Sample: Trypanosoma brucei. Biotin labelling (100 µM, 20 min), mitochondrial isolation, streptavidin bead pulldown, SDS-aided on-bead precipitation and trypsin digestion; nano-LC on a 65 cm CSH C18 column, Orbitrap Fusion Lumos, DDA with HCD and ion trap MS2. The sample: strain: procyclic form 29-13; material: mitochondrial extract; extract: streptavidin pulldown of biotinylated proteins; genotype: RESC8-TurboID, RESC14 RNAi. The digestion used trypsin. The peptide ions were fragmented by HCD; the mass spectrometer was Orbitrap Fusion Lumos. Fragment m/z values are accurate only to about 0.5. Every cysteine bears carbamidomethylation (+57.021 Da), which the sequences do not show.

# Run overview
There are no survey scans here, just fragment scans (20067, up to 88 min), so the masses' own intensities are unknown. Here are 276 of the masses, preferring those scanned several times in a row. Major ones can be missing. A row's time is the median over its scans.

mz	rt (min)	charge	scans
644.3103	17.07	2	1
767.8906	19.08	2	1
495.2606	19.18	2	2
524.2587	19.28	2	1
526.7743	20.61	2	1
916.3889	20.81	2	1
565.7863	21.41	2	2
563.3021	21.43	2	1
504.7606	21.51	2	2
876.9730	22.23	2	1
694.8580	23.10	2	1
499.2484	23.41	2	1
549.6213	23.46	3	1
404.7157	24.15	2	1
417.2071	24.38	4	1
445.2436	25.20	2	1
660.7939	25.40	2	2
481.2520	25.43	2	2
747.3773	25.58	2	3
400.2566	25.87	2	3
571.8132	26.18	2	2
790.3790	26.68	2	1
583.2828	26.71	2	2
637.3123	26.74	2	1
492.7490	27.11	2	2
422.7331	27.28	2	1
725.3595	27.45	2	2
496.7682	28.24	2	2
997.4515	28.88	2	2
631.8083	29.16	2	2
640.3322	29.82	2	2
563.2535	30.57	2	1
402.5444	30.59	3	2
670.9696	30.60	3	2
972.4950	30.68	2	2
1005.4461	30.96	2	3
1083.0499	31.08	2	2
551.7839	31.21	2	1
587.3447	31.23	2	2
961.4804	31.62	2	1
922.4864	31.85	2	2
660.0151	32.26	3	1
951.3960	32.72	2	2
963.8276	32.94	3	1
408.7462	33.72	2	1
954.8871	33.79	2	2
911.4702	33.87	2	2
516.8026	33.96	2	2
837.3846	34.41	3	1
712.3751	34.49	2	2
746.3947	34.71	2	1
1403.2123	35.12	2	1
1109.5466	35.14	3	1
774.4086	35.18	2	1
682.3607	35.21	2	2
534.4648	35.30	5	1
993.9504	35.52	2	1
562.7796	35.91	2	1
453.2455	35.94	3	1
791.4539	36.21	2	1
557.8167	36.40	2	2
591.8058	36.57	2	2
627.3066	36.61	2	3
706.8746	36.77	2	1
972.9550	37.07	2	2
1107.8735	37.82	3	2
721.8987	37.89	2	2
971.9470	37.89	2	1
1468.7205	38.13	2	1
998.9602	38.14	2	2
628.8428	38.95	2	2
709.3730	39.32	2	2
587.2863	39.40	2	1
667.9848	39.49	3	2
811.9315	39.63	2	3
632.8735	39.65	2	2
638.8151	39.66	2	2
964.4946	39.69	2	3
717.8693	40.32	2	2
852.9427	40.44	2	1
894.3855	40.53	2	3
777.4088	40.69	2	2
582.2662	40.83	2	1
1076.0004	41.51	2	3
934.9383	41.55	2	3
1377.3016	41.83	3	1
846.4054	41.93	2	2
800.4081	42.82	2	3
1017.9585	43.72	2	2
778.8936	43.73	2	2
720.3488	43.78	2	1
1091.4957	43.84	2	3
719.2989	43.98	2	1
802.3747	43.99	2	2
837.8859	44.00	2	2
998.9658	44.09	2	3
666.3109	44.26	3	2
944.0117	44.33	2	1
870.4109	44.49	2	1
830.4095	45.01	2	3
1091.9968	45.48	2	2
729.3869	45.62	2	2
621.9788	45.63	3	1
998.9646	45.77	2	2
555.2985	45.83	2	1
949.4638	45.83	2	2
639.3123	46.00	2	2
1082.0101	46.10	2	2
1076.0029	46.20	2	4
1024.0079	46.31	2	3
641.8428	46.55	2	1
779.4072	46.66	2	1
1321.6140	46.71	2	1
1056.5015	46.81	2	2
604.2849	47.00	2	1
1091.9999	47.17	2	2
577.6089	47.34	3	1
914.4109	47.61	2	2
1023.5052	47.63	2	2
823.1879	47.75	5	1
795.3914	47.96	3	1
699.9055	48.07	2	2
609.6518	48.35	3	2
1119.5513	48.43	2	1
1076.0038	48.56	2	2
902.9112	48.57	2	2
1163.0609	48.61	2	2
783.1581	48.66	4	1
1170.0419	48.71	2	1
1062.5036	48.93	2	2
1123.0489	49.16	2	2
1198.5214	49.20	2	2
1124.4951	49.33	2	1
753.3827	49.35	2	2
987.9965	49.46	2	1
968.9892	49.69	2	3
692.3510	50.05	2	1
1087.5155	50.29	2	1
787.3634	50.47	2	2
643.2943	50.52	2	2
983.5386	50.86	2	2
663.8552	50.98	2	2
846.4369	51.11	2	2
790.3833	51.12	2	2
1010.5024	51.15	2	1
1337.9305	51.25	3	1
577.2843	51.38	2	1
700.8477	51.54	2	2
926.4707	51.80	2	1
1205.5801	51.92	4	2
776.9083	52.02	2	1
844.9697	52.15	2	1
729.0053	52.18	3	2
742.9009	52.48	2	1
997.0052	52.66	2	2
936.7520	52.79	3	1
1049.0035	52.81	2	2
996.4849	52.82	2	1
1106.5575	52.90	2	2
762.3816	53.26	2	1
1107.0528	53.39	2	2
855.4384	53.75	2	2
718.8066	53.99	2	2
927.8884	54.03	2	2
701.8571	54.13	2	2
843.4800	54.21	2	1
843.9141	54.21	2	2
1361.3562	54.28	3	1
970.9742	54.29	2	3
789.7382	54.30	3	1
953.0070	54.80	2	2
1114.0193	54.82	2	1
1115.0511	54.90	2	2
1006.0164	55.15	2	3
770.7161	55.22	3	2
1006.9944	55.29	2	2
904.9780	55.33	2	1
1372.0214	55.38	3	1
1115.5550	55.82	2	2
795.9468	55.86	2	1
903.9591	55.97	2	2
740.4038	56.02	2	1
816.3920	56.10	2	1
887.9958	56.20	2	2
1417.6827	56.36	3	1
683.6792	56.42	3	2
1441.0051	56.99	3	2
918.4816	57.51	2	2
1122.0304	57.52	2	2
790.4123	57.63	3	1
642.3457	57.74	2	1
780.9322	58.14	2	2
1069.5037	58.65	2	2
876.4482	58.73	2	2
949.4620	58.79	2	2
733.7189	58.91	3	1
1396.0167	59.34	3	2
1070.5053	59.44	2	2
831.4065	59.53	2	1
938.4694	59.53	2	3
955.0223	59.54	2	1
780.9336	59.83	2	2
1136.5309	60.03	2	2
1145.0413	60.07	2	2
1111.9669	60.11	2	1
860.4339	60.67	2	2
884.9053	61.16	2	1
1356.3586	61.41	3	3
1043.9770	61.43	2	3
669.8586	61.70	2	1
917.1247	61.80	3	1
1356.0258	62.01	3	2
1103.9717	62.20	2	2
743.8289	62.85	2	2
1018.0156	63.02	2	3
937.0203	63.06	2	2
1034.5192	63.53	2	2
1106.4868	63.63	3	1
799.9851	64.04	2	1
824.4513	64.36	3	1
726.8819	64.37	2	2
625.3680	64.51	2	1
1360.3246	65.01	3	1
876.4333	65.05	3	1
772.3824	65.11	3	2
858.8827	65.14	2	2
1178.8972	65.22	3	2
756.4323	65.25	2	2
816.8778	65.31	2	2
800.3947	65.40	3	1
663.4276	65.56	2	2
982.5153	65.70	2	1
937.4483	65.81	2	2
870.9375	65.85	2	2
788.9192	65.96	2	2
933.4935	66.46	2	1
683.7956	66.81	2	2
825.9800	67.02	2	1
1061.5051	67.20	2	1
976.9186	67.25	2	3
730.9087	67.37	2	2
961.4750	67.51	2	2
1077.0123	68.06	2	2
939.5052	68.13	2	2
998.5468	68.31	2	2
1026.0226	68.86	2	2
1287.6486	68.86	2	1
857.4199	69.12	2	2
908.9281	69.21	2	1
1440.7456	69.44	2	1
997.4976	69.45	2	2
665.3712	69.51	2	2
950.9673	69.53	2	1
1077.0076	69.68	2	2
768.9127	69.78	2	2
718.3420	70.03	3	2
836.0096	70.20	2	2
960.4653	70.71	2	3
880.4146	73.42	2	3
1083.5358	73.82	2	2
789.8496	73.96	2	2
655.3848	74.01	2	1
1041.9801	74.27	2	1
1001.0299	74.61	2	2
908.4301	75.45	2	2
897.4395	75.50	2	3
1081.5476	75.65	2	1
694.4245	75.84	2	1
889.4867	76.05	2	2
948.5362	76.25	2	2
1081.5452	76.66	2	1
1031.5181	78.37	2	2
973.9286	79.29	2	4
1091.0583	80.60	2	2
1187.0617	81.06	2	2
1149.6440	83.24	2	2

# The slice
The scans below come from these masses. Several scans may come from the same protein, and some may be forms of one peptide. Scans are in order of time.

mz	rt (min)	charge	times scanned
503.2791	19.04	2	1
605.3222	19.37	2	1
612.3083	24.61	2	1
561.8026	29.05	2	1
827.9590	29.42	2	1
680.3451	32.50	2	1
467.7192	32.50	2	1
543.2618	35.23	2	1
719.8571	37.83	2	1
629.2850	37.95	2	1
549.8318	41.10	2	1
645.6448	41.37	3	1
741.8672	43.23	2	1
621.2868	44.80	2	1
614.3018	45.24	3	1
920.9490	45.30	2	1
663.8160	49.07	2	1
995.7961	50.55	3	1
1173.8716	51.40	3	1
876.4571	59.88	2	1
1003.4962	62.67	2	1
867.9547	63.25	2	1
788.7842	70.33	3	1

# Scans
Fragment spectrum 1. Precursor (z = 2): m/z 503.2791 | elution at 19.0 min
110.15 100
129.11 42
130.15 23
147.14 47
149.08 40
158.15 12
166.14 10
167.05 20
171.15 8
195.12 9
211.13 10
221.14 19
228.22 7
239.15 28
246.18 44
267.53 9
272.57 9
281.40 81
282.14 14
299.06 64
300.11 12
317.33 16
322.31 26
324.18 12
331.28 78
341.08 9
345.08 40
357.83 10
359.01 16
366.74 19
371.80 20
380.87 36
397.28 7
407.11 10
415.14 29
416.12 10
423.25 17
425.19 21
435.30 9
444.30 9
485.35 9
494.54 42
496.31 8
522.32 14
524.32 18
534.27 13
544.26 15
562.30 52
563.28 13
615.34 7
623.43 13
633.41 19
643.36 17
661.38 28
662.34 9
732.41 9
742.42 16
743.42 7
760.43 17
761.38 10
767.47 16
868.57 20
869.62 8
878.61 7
Explained peaks: b6 2+ at 331.28; b5 at 562.30; y1 at 147.14; y2 at 246.18; prec-H2O 2+ at 494.54; y1-H2O at 129.11; y3 at 345.08; b7 2+ at 380.87; b6 at 661.38; b2 at 239.15; b4 at 425.19; y8 at 868.57; b2-H2O at 221.14; b7 at 760.43; b6-H2O at 643.36; b7-H2O at 742.42; y7 at 767.47; b5-H2O at 544.26; b5 isotope at 563.28; a5 at 534.27; b4-H2O at 407.11; b7 isotope at 761.38; a2 at 211.13; a7 at 732.41; b6 isotope at 662.34; y4 at 444.30; y8 isotope at 869.62; y2-H2O at 228.22; a4 at 397.28
Putative peptide: HTGEHVVVK
Confidence: 99%

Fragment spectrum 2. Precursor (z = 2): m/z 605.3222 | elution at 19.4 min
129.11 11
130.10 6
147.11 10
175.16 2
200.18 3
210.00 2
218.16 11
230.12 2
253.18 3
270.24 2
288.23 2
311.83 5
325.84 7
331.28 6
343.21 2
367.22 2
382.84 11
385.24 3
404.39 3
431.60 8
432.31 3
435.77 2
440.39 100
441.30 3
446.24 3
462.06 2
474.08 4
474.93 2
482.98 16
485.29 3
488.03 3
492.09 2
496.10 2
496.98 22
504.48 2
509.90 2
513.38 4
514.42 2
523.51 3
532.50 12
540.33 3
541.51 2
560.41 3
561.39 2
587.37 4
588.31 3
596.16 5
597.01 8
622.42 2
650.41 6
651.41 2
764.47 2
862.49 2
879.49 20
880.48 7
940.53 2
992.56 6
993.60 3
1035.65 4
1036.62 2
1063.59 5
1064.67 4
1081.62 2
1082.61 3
Explained peaks: b8 2+ at 440.39; b9 2+ at 496.98; b8 at 879.49; b10 2+ at 532.50; y1-H2O at 129.11; y2 at 218.16; b7 2+ at 382.84; y1 at 147.11; b8 isotope at 880.48; y3 at 331.28; b6 at 650.41; b9 at 992.56; b10 at 1063.59; b5 at 513.38; b10 isotope at 1064.67; b2-NH3 at 253.18; b3 at 385.24; y5 at 560.41; y2-H2O at 200.18; y4 at 446.24; b9 isotope at 993.60; a5 at 485.29; a6 at 622.42; b7 at 764.47; b2 at 270.24; b6 isotope at 651.41; b8-NH3 at 862.49; b5 isotope at 514.42; b3-H2O at 367.22
Putative peptide: LRDGAHNDLAK
Confidence: 99%

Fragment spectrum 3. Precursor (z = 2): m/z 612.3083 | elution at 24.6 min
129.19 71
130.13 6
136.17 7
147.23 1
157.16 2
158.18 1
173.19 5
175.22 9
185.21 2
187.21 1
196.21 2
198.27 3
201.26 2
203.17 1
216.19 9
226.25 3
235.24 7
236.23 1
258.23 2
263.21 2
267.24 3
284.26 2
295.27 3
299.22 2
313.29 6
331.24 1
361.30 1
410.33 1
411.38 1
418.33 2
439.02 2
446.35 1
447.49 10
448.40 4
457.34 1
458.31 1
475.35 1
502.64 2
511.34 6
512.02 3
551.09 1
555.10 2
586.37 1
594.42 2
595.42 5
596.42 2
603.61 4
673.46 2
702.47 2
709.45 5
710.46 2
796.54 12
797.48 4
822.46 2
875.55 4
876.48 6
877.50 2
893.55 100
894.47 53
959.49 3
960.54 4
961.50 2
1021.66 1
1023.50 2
Explained peaks: y8 at 893.55; y8 isotope at 894.47; y7 at 796.54; y8 2+ at 447.49; y1 at 175.22; y8-NH3 at 876.48; b3-H2O at 313.29; y9 2+ at 511.34; y6 at 709.45; y5 at 595.42; y8-H2O at 875.55; y7 isotope at 797.48; prec-H2O 2+ at 603.61; b2-H2O at 185.21; y10 2+ at 555.10; y8-NH3 isotope at 877.50; y6 isotope at 710.46; y5 isotope at 596.42
Putative peptide: DSKPSNFSSVR
Confidence: 99%

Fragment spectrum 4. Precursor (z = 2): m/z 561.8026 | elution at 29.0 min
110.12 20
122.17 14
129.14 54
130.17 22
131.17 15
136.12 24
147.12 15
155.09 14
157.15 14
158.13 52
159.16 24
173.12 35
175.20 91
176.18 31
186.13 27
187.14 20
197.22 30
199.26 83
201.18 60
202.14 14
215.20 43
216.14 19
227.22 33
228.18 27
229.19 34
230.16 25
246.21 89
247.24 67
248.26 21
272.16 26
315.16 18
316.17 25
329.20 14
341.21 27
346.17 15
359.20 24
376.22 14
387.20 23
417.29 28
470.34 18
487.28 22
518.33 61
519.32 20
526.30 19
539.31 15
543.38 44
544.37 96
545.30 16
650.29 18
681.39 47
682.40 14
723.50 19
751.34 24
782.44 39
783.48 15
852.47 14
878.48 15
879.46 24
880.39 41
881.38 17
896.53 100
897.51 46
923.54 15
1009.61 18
Explained peaks: y8 at 896.53; y1 at 175.20; a2 at 199.26; y5 at 518.33; y6 at 681.39; y8 isotope at 897.51; y7 at 782.44; b2 at 227.22; y4 at 417.29; b3 or y6 2+ at 341.21; y2-NH3 at 272.16; Y immonium at 136.12; y8-NH3 at 879.46; y5 isotope at 519.32; y9 at 1009.61; y7 isotope at 783.48; y8-H2O at 878.48; y3 at 346.17; y6 isotope at 682.40; y3-NH3 at 329.20; y1-H2O at 157.15
Putative peptide: ILNTYTAGNR
Confidence: 99%

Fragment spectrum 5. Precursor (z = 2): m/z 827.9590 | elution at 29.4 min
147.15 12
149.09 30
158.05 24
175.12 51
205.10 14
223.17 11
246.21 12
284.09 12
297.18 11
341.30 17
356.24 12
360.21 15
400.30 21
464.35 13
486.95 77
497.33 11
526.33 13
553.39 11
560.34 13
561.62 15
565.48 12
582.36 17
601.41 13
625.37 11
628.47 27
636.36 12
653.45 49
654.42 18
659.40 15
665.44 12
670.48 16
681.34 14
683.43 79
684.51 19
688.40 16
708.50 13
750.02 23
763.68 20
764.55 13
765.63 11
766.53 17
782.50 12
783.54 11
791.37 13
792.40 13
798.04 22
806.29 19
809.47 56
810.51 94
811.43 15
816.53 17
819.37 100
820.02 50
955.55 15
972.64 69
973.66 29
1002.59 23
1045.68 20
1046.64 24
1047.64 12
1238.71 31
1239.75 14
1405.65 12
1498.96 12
Explained peaks: prec-H2O 2+ at 819.37; b7 at 683.43; y8 2+ at 486.95; y8 at 972.64; y7 at 809.47; y1 at 175.12; y6 at 653.45; y11-NH3 at 1238.71; y8 isotope at 973.66; y11 2+ at 628.47; y1-NH3 or a2 at 158.05; b9 at 1002.59; b4 at 400.30; b7 isotope at 684.51; y6 isotope at 654.42; y3 at 360.21; y8-NH3 at 955.55; y11-NH3 isotope at 1239.75; b7-H2O at 665.44; y6-NH3 at 636.36; b5 at 497.33
Putative peptide: KGTLPADYRPPVQGR
Confidence: 99%

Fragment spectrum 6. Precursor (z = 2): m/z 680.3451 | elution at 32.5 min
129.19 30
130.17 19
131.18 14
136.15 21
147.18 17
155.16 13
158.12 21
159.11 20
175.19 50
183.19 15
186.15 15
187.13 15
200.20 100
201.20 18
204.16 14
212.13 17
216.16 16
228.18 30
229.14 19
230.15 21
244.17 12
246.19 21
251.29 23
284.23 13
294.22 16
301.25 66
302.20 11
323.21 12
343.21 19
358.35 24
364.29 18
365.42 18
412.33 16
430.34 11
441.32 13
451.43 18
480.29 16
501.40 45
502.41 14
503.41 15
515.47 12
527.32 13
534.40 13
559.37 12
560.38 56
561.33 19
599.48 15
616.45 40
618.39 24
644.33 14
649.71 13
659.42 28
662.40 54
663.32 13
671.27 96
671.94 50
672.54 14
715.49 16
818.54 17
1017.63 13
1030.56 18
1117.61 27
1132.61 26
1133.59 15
Explained peaks: a2 at 200.20; prec-H2O 2+ at 671.27; y3 at 301.25; y1-H2O at 129.19; b2 at 228.18; y11 at 1132.61; y6 at 618.39; b3 at 343.21; y1 at 147.18; y8 at 818.54; y2-NH3 at 187.13; y2-H2O at 186.15; y11 isotope at 1133.59; y2 at 204.16; y10 at 1017.63; y3-NH3 at 284.23; y4 at 430.34
Putative peptide: NIDAQSLSTEPGK
Confidence: 99%

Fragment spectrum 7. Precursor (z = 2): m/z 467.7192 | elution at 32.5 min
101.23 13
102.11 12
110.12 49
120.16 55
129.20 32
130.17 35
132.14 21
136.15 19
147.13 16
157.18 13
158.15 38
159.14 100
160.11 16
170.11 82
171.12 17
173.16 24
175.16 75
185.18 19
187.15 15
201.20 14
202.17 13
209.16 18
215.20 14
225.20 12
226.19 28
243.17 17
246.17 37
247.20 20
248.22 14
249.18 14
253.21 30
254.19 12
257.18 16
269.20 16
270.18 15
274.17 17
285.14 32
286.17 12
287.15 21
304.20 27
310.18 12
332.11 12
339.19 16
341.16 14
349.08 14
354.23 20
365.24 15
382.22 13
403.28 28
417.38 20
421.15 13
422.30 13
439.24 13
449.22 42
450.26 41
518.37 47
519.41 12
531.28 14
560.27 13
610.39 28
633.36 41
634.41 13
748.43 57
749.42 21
Explained peaks: y1 at 175.16; y6 at 748.43; y4 at 518.37; y5 at 633.36; y1-NH3 at 158.15; y2 at 304.20; y6 isotope at 749.42; y2-NH3 at 287.15; y3 at 417.38; a2 at 274.17; y1-H2O at 157.18; y5 isotope at 634.41; y4 isotope at 519.41
Putative peptide: WDDTIER
Confidence: 99%

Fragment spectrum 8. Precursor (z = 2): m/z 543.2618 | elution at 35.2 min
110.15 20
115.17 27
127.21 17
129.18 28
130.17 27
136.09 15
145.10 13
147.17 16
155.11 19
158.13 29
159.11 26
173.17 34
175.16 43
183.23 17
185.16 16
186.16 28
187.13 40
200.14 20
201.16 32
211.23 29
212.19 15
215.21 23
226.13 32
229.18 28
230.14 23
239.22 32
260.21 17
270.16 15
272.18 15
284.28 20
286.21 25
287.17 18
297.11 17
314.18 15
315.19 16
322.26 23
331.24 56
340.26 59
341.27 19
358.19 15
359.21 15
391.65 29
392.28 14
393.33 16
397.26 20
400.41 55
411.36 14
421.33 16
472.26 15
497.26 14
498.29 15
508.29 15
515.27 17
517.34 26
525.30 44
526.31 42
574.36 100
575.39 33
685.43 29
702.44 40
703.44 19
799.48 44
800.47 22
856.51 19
Explained peaks: y5 at 574.36; y3 at 331.24; y7 2+ at 400.41; y7 at 799.48; y1 at 175.16; y6 at 702.44; b2 at 173.17; y5 isotope at 575.39; y1-NH3 at 158.13; y6-NH3 at 685.43; y4 at 517.34; W immonium at 159.11; b3 at 230.14; y7 isotope at 800.47; y8 at 856.51; b2-H2O at 155.11; y6 isotope at 703.44; b4 at 287.17; a2 at 145.10
Putative peptide: DGGGPQGWGVR
Confidence: 99%

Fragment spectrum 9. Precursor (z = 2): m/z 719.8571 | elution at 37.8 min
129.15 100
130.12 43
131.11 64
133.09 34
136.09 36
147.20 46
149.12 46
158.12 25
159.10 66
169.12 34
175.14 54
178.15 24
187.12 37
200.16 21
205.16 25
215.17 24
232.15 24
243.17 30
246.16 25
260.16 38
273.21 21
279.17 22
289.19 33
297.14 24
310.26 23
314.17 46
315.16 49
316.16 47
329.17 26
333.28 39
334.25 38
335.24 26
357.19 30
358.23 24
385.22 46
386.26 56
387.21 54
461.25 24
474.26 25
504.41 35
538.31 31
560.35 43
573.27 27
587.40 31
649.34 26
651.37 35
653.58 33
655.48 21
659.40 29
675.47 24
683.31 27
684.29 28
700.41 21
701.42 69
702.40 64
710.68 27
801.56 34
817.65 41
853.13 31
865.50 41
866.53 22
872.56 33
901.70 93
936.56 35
Explained peaks: b8 at 901.70; y1 at 175.14; y7 at 865.50; a2 at 187.12; y5 at 651.37; y8 at 936.56; y4 at 538.31; b3-H2O at 357.19; y1-NH3 at 158.12; b2 at 215.17; b6 at 675.47; y7 isotope at 866.53
Putative peptide: LTCQATILSM[+15.9949]ER
Confidence: 90%

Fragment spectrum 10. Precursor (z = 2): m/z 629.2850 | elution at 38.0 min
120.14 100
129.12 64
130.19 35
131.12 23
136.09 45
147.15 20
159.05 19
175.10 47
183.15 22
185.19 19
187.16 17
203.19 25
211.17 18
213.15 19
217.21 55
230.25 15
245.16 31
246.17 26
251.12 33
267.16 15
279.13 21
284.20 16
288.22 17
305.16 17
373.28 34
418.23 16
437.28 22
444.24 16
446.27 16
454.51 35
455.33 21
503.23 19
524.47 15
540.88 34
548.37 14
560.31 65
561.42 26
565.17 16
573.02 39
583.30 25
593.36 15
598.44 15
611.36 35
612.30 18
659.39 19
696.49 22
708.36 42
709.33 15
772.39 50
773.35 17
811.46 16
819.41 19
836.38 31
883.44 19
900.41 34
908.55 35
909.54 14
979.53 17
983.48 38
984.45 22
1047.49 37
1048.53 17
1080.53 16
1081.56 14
Explained peaks: F immonium at 120.14; y6 at 772.39; y1 at 175.10; Y immonium at 136.09; y9 2+ at 573.02; y8 at 1047.49; y7 at 900.41; a2 at 183.15; y3 at 437.28; y7-NH3 at 883.44; b2 at 211.17; y6 isotope at 773.35; y8 isotope at 1048.53; y8 2+ at 524.47
Putative peptide: IPFQGYDM[+15.9949]DR
Confidence: 99%

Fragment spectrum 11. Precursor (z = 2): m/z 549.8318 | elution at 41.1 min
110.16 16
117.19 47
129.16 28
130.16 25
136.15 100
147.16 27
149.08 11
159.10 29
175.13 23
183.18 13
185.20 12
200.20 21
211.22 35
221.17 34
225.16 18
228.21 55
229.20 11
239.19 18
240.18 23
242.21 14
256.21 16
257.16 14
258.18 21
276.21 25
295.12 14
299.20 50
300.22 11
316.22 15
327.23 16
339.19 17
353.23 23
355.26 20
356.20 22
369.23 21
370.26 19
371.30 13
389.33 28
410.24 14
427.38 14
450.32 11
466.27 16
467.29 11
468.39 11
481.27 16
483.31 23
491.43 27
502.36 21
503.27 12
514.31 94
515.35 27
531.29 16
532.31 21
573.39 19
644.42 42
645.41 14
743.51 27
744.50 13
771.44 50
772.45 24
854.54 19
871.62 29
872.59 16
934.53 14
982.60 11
Explained peaks: b2 at 228.21; y6 at 644.42; b2-NH3 at 211.22; y8 at 871.62; y3 at 389.33; y1-H2O at 129.16; y7 at 743.51; y1 at 147.16; y2 at 276.21; b3 at 356.20; y2-H2O at 258.18; y4 at 502.36; a2 at 200.20; y5 at 573.39; y8-NH3 at 854.54; b3-NH3 at 339.19; y8 isotope at 872.59; a4 or y8-H2O 2+ at 427.38; y6 isotope at 645.41; b9-H2O at 934.53; y7 isotope at 744.50; y9-NH3 at 982.60
Putative peptide: VQQVAALIEK
Confidence: 99%

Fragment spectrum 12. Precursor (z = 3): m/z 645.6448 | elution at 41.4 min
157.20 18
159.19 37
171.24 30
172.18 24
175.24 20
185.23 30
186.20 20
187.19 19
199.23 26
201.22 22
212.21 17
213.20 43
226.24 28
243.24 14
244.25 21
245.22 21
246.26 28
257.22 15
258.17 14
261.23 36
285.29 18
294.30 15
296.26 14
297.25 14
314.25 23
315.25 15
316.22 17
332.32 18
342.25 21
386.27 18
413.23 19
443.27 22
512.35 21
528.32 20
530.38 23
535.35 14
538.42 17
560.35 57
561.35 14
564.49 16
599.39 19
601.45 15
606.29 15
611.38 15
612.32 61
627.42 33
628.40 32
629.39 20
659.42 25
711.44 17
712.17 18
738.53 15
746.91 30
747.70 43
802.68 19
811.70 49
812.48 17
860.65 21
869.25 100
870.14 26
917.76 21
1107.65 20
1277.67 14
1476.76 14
Explained peaks: y15 2+ at 869.25; y16 3+ at 612.32; y14 2+ at 811.70; y2 at 261.23; y13 2+ at 746.91; a2 at 171.24; b2 at 199.23; b3 at 314.25; b4 at 443.27; y2-NH3 at 244.25; y16 2+ at 917.76; b14 2+ or y14-H2O 2+ at 802.68; y3 at 332.32; y12 2+ at 711.44; b13 2+ at 738.53; y2-H2O at 243.24; b3-H2O at 296.26
Putative peptide: TPDEAETIGRFEEQANK
Confidence: 99%

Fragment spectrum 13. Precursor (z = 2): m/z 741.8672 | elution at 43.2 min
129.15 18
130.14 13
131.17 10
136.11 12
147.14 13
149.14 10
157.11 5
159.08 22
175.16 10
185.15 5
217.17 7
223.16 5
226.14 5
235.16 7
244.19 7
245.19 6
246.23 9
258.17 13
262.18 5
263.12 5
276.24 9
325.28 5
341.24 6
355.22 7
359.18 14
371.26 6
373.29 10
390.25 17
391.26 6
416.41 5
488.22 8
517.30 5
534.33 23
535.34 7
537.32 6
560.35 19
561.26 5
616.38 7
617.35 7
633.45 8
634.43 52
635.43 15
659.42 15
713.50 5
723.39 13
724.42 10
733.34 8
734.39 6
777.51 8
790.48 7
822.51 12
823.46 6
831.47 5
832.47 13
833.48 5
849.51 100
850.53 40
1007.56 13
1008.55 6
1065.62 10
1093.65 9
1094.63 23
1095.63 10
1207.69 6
Explained peaks: b7 at 849.51; y5 at 634.43; b4 at 534.33; a1 or y1-H2O at 129.15; y3 at 390.25; y5 isotope at 635.43; y2-H2O at 258.17; y1 at 147.14; b7-NH3 or y7-H2O at 832.47; Y immonium at 136.11; a9 at 1065.62; y3-NH3 at 373.29; b9 at 1093.65; y2 at 276.24; b5 at 633.45; y5-NH3 at 617.35; b4 isotope at 535.34; y4 at 537.32; b10 at 1207.69; b4-NH3 at 517.30; b7-H2O at 831.47
Putative peptide: RYVDVTDPFNEK
Confidence: 99%

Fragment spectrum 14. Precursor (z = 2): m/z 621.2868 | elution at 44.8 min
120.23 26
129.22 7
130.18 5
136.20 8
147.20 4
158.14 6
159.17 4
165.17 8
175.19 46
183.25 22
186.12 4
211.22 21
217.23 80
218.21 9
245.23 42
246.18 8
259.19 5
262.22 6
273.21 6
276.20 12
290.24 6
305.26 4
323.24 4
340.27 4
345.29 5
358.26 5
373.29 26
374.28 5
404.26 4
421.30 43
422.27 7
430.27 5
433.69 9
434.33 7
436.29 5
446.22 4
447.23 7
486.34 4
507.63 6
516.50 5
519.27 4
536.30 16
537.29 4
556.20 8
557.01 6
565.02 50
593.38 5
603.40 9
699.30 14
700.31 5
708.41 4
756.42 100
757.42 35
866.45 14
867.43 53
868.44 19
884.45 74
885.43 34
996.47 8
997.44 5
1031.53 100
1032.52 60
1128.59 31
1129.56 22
Compared with scan 10, this peptide measures about 16.00 Da lighter. The peaks in common include scan 10's b2 and y1. Shifted by that mass, divided by the ion's charge: that scan's y3 to 421.30, y6 to 756.42, y7 to 884.45, y8 to 1031.53, y8 2+ to 516.50.
Explained peaks: y6 at 756.42; y8 at 1031.53; y7 at 884.45; y8 isotope at 1032.52; y7-NH3 at 867.43; y9 2+ at 565.02; y1 at 175.19; y3 at 421.30; y6 isotope at 757.42; y7 isotope at 885.43; y9 at 1128.59; F immonium at 120.23; y9 isotope at 1129.56; a2 at 183.25; b2 at 211.22; y7-NH3 isotope at 868.44; y4 at 536.30; y5 at 699.30; y7-H2O at 866.45; y7-H2O 2+ at 433.69; Y immonium at 136.20; y3 isotope at 422.27; y2 at 290.24; y2-NH3 at 273.21; y1-NH3 at 158.14; y8 2+ at 516.50; b3 at 358.26; y5 isotope at 700.31; b4 at 486.34; y4-NH3 at 519.27; y3-NH3 at 404.26; b3-H2O at 340.27; y4 isotope at 537.29
Putative peptide: IPFQGYDMDR
Confidence: 99%

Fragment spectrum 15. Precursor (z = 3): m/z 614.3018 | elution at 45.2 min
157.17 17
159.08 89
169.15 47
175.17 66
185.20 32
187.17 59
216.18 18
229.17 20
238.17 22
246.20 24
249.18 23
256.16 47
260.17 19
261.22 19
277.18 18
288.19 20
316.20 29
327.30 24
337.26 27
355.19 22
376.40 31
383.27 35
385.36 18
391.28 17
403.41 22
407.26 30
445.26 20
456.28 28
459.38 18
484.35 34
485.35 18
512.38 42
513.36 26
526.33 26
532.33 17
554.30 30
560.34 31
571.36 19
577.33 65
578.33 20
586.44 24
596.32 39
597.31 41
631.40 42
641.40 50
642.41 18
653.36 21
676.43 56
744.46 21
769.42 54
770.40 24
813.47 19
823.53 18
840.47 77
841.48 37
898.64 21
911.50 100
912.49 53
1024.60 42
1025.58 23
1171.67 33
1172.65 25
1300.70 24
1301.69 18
Explained peaks: y8 at 911.50; a2 at 159.08; y7 at 840.47; y1 at 175.17; b2 at 187.17; y6 at 769.42; y8 isotope at 912.49; y5 at 641.40; b2-H2O at 169.15; a3 at 256.16; y4 at 512.38; y9 at 1024.60; y7 isotope at 841.48; y3 at 383.27; y10 at 1171.67; y8 2+ at 456.28; b4-H2O at 337.26; y10 isotope at 1172.65; y6 isotope at 770.40; y10 2+ at 586.44; y2 at 246.20; y11 at 1300.70; y9 isotope at 1025.58; b4 at 355.19; y2-NH3 at 229.17; y5 isotope at 642.41; y6 2+ or y10-H2O 3+ at 385.36; y11 isotope at 1301.69; y7-NH3 at 823.53; y10 3+ at 391.28; y1-H2O at 157.17
Putative peptide: GEPASVEFLAAQEEHAR
Confidence: 99%

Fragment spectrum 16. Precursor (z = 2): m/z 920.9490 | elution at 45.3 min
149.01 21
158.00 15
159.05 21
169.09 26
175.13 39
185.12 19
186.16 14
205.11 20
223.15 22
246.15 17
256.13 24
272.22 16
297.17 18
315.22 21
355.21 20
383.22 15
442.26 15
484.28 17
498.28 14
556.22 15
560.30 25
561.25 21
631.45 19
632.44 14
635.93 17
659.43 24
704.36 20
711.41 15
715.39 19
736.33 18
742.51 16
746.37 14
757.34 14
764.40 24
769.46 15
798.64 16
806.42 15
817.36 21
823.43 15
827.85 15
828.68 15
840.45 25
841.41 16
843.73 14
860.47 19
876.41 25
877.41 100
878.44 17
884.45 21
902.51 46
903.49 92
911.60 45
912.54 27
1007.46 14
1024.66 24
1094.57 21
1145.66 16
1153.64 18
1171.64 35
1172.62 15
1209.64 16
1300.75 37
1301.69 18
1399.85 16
Same neutral mass as scan 15, in a different charge state and at about the same time. The peaks in common include that scan's y2, y3, y6, y7, y8, y9, y10 and y11.
Explained peaks: y8 at 911.60; y1 at 175.13; y11 at 1300.75; y10 at 1171.64; b2-H2O at 169.09; y7 at 840.45; y9 at 1024.66; a3 at 256.13; a2 at 159.05; b8 at 817.36; b4 at 355.21; y11 isotope at 1301.69; y10-H2O at 1153.64; y2 at 246.15; y7 isotope at 841.41; y12 at 1399.85; b15 2+ at 798.64; y7-NH3 at 823.43; y10 isotope at 1172.62; y6 at 769.46; b5 at 442.26; y3 at 383.22; y9-NH3 at 1007.46
Putative peptide: GEPASVEFLAAQEEHAR
Confidence: 99%

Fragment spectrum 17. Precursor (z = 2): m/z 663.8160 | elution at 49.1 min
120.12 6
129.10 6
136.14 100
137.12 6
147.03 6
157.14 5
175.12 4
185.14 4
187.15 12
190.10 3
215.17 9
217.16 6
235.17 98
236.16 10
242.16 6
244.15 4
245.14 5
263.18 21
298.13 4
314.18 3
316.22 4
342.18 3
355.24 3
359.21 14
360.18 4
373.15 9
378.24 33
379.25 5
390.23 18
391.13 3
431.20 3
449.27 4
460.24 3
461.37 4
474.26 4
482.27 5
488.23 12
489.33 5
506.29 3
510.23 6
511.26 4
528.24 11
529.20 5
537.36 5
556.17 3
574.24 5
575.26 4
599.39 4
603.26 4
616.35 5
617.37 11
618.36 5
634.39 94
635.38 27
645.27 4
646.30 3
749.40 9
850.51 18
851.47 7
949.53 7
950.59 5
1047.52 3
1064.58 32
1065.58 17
Against scan 13, this peptide measures about 156.10 Da lighter. The peaks in common include that scan's y1, y3, y4 and y5. Moved by the same mass: scan 13's b4 to 378.24 (b3 here).
Explained peaks: a2 at 235.17; y5 at 634.39; b3 at 378.24; y9 at 1064.58; y5 isotope at 635.38; b2 at 263.18; y7 at 850.51; y3 at 390.23; y9 isotope at 1065.58; y5-NH3 at 617.37; y6 at 749.40; y3-NH3 at 373.15; y8 at 949.53; y7 isotope at 851.47; y1-H2O at 129.10; y1 at 147.03; F immonium at 120.12; y5-H2O at 616.35; y5-NH3 isotope at 618.36; y4 at 537.36; b2-H2O at 245.14; b3 isotope at 379.25; y8 isotope at 950.59; a4 at 449.27; y9-NH3 at 1047.52; y3 isotope at 391.13
Putative peptide: YVDVTDPFNEK
Confidence: 99%

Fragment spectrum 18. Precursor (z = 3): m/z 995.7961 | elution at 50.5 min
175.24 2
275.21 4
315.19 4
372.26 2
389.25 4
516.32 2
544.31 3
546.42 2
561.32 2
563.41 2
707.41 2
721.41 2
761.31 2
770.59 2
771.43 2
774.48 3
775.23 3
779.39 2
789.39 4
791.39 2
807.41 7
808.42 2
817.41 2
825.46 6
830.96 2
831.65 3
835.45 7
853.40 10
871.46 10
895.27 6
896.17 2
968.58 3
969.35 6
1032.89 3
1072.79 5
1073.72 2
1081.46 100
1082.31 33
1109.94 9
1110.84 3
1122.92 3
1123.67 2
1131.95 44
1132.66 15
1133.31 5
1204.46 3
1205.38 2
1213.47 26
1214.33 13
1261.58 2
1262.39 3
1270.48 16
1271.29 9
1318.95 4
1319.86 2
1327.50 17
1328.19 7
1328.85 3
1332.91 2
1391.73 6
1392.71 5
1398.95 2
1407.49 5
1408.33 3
Explained peaks: no ion series assigned
Putative peptide: unidentified

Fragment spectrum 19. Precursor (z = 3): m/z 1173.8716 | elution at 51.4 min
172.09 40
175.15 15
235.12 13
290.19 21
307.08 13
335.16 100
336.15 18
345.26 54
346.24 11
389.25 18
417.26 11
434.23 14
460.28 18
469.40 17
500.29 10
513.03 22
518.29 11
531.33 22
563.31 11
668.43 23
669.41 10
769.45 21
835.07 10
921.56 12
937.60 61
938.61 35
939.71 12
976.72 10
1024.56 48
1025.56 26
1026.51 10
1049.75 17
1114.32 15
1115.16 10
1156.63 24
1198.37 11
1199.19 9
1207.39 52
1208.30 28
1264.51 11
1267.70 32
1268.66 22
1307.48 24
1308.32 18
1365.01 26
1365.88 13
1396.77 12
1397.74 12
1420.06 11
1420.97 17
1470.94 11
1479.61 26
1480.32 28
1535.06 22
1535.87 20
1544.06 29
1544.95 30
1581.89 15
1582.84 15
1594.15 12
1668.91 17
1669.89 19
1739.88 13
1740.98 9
Explained peaks: b3 at 335.16; y9 at 937.60; y3 at 345.26; y22 2+ at 1207.39; y10 at 1024.56; b2 at 172.09; y9 isotope at 938.61; y12 at 1267.70; y28 2+ at 1544.06; y10 isotope at 1025.56; y27 2+ at 1479.61; y25 2+ at 1365.01; y24 2+ at 1307.48; y6 at 668.43; y10 2+ at 513.03; y5 at 531.33; y12 isotope at 1268.66; y7 at 769.45; y16 isotope at 1669.89; y4 at 460.28; y16 at 1668.91; y20 2+ at 1049.75; y9 2+ at 469.40; y15 at 1581.89; y1 at 175.15; y21 2+ at 1114.32; y15 isotope at 1582.84; b4 at 434.23; y17 at 1739.88; a3 at 307.08; y13 isotope at 1397.74; y13 at 1396.77; b5 at 563.31; b4-NH3 at 417.26; y6 isotope at 669.41; y16 2+ at 835.07; y17 isotope at 1740.98
Putative peptide: GNYVETQDSIWEEQTASGQEGWSPATHADGLR
Confidence: 99%

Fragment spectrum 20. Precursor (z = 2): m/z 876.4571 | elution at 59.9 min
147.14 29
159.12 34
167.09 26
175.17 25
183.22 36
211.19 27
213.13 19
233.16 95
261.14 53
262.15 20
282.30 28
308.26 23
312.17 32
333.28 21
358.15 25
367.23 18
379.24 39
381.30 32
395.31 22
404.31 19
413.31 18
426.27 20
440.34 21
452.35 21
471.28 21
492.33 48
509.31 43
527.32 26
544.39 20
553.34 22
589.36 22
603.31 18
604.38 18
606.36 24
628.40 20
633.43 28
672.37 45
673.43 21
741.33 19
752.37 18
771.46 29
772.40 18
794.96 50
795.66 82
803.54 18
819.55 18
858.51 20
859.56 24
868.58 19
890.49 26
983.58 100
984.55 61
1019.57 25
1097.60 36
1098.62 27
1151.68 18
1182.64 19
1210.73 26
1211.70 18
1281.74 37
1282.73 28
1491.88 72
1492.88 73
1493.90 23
Explained peaks: y8 at 983.58; a2 at 233.16; y13 isotope at 1492.88; y13 at 1491.88; y8 isotope at 984.55; b2 at 261.14; y14 2+ at 794.96; y8 2+ or y4-NH3 at 492.33; y5 at 672.37; y4 at 509.31; y11 at 1281.74; y9 at 1097.60; y3 at 381.30; y6 at 771.46; y1 at 147.14; y11 isotope at 1282.73; y9 isotope at 1098.62; y10 at 1210.73; b3 at 358.15; b4 at 471.28; y5 isotope at 673.43; b7-NH3 at 752.37; y6 isotope at 772.40; y10 isotope at 1211.70
Putative peptide: YPPIALNPDVYQSFK
Confidence: 99%

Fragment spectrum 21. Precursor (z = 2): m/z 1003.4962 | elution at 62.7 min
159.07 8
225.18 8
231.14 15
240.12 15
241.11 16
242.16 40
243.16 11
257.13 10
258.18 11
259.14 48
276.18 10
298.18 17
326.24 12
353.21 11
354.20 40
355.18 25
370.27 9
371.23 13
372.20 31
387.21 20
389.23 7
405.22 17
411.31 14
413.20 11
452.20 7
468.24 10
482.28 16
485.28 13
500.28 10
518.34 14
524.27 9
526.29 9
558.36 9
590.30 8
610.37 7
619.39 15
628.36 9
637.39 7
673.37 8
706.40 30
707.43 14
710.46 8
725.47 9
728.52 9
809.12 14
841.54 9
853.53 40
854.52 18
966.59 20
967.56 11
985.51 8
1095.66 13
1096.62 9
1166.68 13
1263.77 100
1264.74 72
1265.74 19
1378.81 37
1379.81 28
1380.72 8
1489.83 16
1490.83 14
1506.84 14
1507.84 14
Explained peaks: y11 at 1263.77; y11 isotope at 1264.74; b2 at 259.14; b3-H2O at 354.20; y7 at 853.53; y12 at 1378.81; b3 at 372.20; y6 at 706.40; y12 isotope at 1379.81; y8 at 966.59; y3-H2O at 387.21; y7 isotope at 854.52; y3 at 405.22; b4-H2O at 482.28; b2-H2O at 241.11; a2 at 231.14; y5 at 619.39; y13 at 1506.84; y13 isotope at 1507.84; y6 isotope at 707.43; y14-H2O 2+ at 809.12; y4 at 518.34; y10 at 1166.68; y9 at 1095.66; y2-H2O at 258.18; y8 isotope at 967.56; y2 at 276.18; b4 at 500.28; b5 at 628.36; b6-H2O at 725.47; y9 isotope at 1096.62; b5-H2O at 610.37
Putative peptide: EELQQDPAEIFSTIEEK
Confidence: 90%

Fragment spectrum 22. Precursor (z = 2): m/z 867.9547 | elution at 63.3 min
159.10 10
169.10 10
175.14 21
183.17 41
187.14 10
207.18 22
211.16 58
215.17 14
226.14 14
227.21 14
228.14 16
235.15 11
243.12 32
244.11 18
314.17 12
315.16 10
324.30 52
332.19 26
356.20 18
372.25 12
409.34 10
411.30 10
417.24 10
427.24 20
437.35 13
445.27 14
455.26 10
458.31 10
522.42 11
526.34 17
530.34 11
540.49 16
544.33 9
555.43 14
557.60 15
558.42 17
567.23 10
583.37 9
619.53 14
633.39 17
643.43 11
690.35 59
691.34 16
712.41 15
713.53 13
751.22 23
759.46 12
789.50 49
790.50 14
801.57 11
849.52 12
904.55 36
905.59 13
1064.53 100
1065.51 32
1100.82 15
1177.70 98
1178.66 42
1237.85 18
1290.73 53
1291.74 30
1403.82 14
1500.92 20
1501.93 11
Explained peaks: y11 at 1064.53; y12 at 1177.70; y8 at 690.35; y13 at 1290.73; y9 at 789.50; y12 isotope at 1178.66; y10 at 904.55; y11 isotope at 1065.51; y13 isotope at 1291.74; b3 at 332.19; y15 2+ at 751.22; a2 at 207.18; y1 at 175.14; y15 at 1500.92; b4-H2O at 427.24; y7 at 633.39; b5 at 558.42; y8 isotope at 691.34; b5-H2O at 540.49; b4 at 445.27; y9 isotope at 790.50; y14 at 1403.82; y10 isotope at 905.59; b3-H2O at 314.17; y15 isotope at 1501.93; a6 at 643.43; b2 at 235.15; a5 at 530.34; a4 at 417.24
Putative peptide: SFPLLLCDVGGGGSTVR
Confidence: 99%

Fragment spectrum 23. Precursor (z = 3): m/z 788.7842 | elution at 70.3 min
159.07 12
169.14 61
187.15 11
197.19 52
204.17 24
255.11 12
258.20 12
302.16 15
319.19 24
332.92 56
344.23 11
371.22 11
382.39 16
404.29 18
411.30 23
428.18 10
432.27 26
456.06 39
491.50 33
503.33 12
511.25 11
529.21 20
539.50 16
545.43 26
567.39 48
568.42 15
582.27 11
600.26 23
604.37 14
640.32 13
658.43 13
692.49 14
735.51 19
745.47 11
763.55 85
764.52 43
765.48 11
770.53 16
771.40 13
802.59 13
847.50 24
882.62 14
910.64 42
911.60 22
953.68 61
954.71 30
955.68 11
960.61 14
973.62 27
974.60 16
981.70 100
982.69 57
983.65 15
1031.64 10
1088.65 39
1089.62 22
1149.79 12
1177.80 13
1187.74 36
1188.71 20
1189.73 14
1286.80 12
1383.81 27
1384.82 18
Explained peaks: b9 at 981.70; b7 at 763.55; a9 at 953.68; b9 isotope at 982.69; b6 2+ at 332.92; b5 at 567.39; b7 isotope at 764.52; b8 or b18 2+ at 910.64; b8 2+ at 456.06; y11 at 1088.65; y12 at 1187.74; b9 2+ at 491.50; y10 at 973.62; y14 at 1383.81; y5 at 545.43; y4 at 432.27; y3 at 319.19; y2 at 204.17; y11 isotope at 1089.62; y12 isotope at 1188.71; y14 isotope at 1384.82; y10 isotope at 974.60; b7 2+ at 382.39; b5 isotope at 568.42; y3-NH3 at 302.16; a8 at 882.62; y14 2+ at 692.49; y6 at 658.43; b11 at 1177.80; y8 at 802.59; b2 at 258.20; y13 at 1286.80; y2-NH3 at 187.15; y7 at 745.47
Putative peptide: TRPVLPVFAPVVDGNGSLLLDGK
Confidence: 99%

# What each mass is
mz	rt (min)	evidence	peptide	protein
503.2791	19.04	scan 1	HTGEHVVVK	Protein kinase domain-containing protein (Q38AA0)
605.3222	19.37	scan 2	LRDGAHNDLAK	Protein kinase domain-containing protein (Q38AA0)
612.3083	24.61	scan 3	DSKPSNFSSVR	30M24.380
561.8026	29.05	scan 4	ILNTYTAGNR	Uncharacterized protein (Q389T7)
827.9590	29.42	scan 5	KGTLPADYRPPVQGR	PROP1-like PPR domain-containing protein (Q4GYS4)
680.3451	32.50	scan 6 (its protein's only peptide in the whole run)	NIDAQSLSTEPGK	Uncharacterized protein (Q38E26) (rests on one peptide)
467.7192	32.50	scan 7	WDDTIER	PROP1-like PPR domain-containing protein (Q4GYS4)
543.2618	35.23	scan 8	DGGGPQGWGVR	PROP1-like PPR domain-containing protein (Q4GYS4)
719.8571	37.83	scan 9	LTCQATILSM[+15.9949]ER	PROP1-like PPR domain-containing protein (Q4GYS4)
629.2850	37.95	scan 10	IPFQGYDM[+15.9949]DR	30M24.380
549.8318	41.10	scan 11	VQQVAALIEK	Uncharacterized protein (Q383D1)
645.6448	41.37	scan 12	TPDEAETIGRFEEQANK	PROP1-like PPR domain-containing protein (Q4GYS4)
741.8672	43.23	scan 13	RYVDVTDPFNEK	30M24.380
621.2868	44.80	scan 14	IPFQGYDMDR	30M24.380
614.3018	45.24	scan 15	GEPASVEFLAAQEEHAR	Protein kinase domain-containing protein (Q38AA0)
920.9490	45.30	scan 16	GEPASVEFLAAQEEHAR	Protein kinase domain-containing protein (Q38AA0)
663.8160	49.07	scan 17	YVDVTDPFNEK	30M24.380
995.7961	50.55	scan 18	unknown	-
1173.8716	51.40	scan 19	GNYVETQDSIWEEQTASGQEGWSPATHADGLR	30M24.380
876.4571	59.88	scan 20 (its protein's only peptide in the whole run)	YPPIALNPDVYQSFK	NADH-cytochrome b5 reductase (Q386D7) (rests on one peptide)
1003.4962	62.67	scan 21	EELQQDPAEIFSTIEEK	Protein kinase domain-containing protein (Q38AA0)
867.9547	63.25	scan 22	SFPLLLCDVGGGGSTVR	Tb08.10J17.170
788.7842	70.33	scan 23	TRPVLPVFAPVVDGNGSLLLDGK	Protein kinase domain-containing protein (Q38AA0)

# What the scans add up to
- Scans 1, 2, 15, 16, 21 and 23: 5 peptides of Protein kinase domain-containing protein (Tb10.6k15.1800, Q38AA0). These scans cover residues 35-57, 156-172, 189-197, 290-306 and 508-518 of its 529 residues.
- Scans 3, 10, 13, 14, 17 and 19: 5 peptides of Uncharacterized protein (30M24.380, Q586P5). These scans cover residues 35-45, 278-287, 842-873 and 964-975 of its 1181 residues.
- Scans 5, 7, 8, 9 and 12: 5 peptides of PROP1-like PPR domain-containing protein (TB927.1.2990, Q4GYS4). These scans cover residues 44-65, 490-518 and 773-783 of its 1024 residues.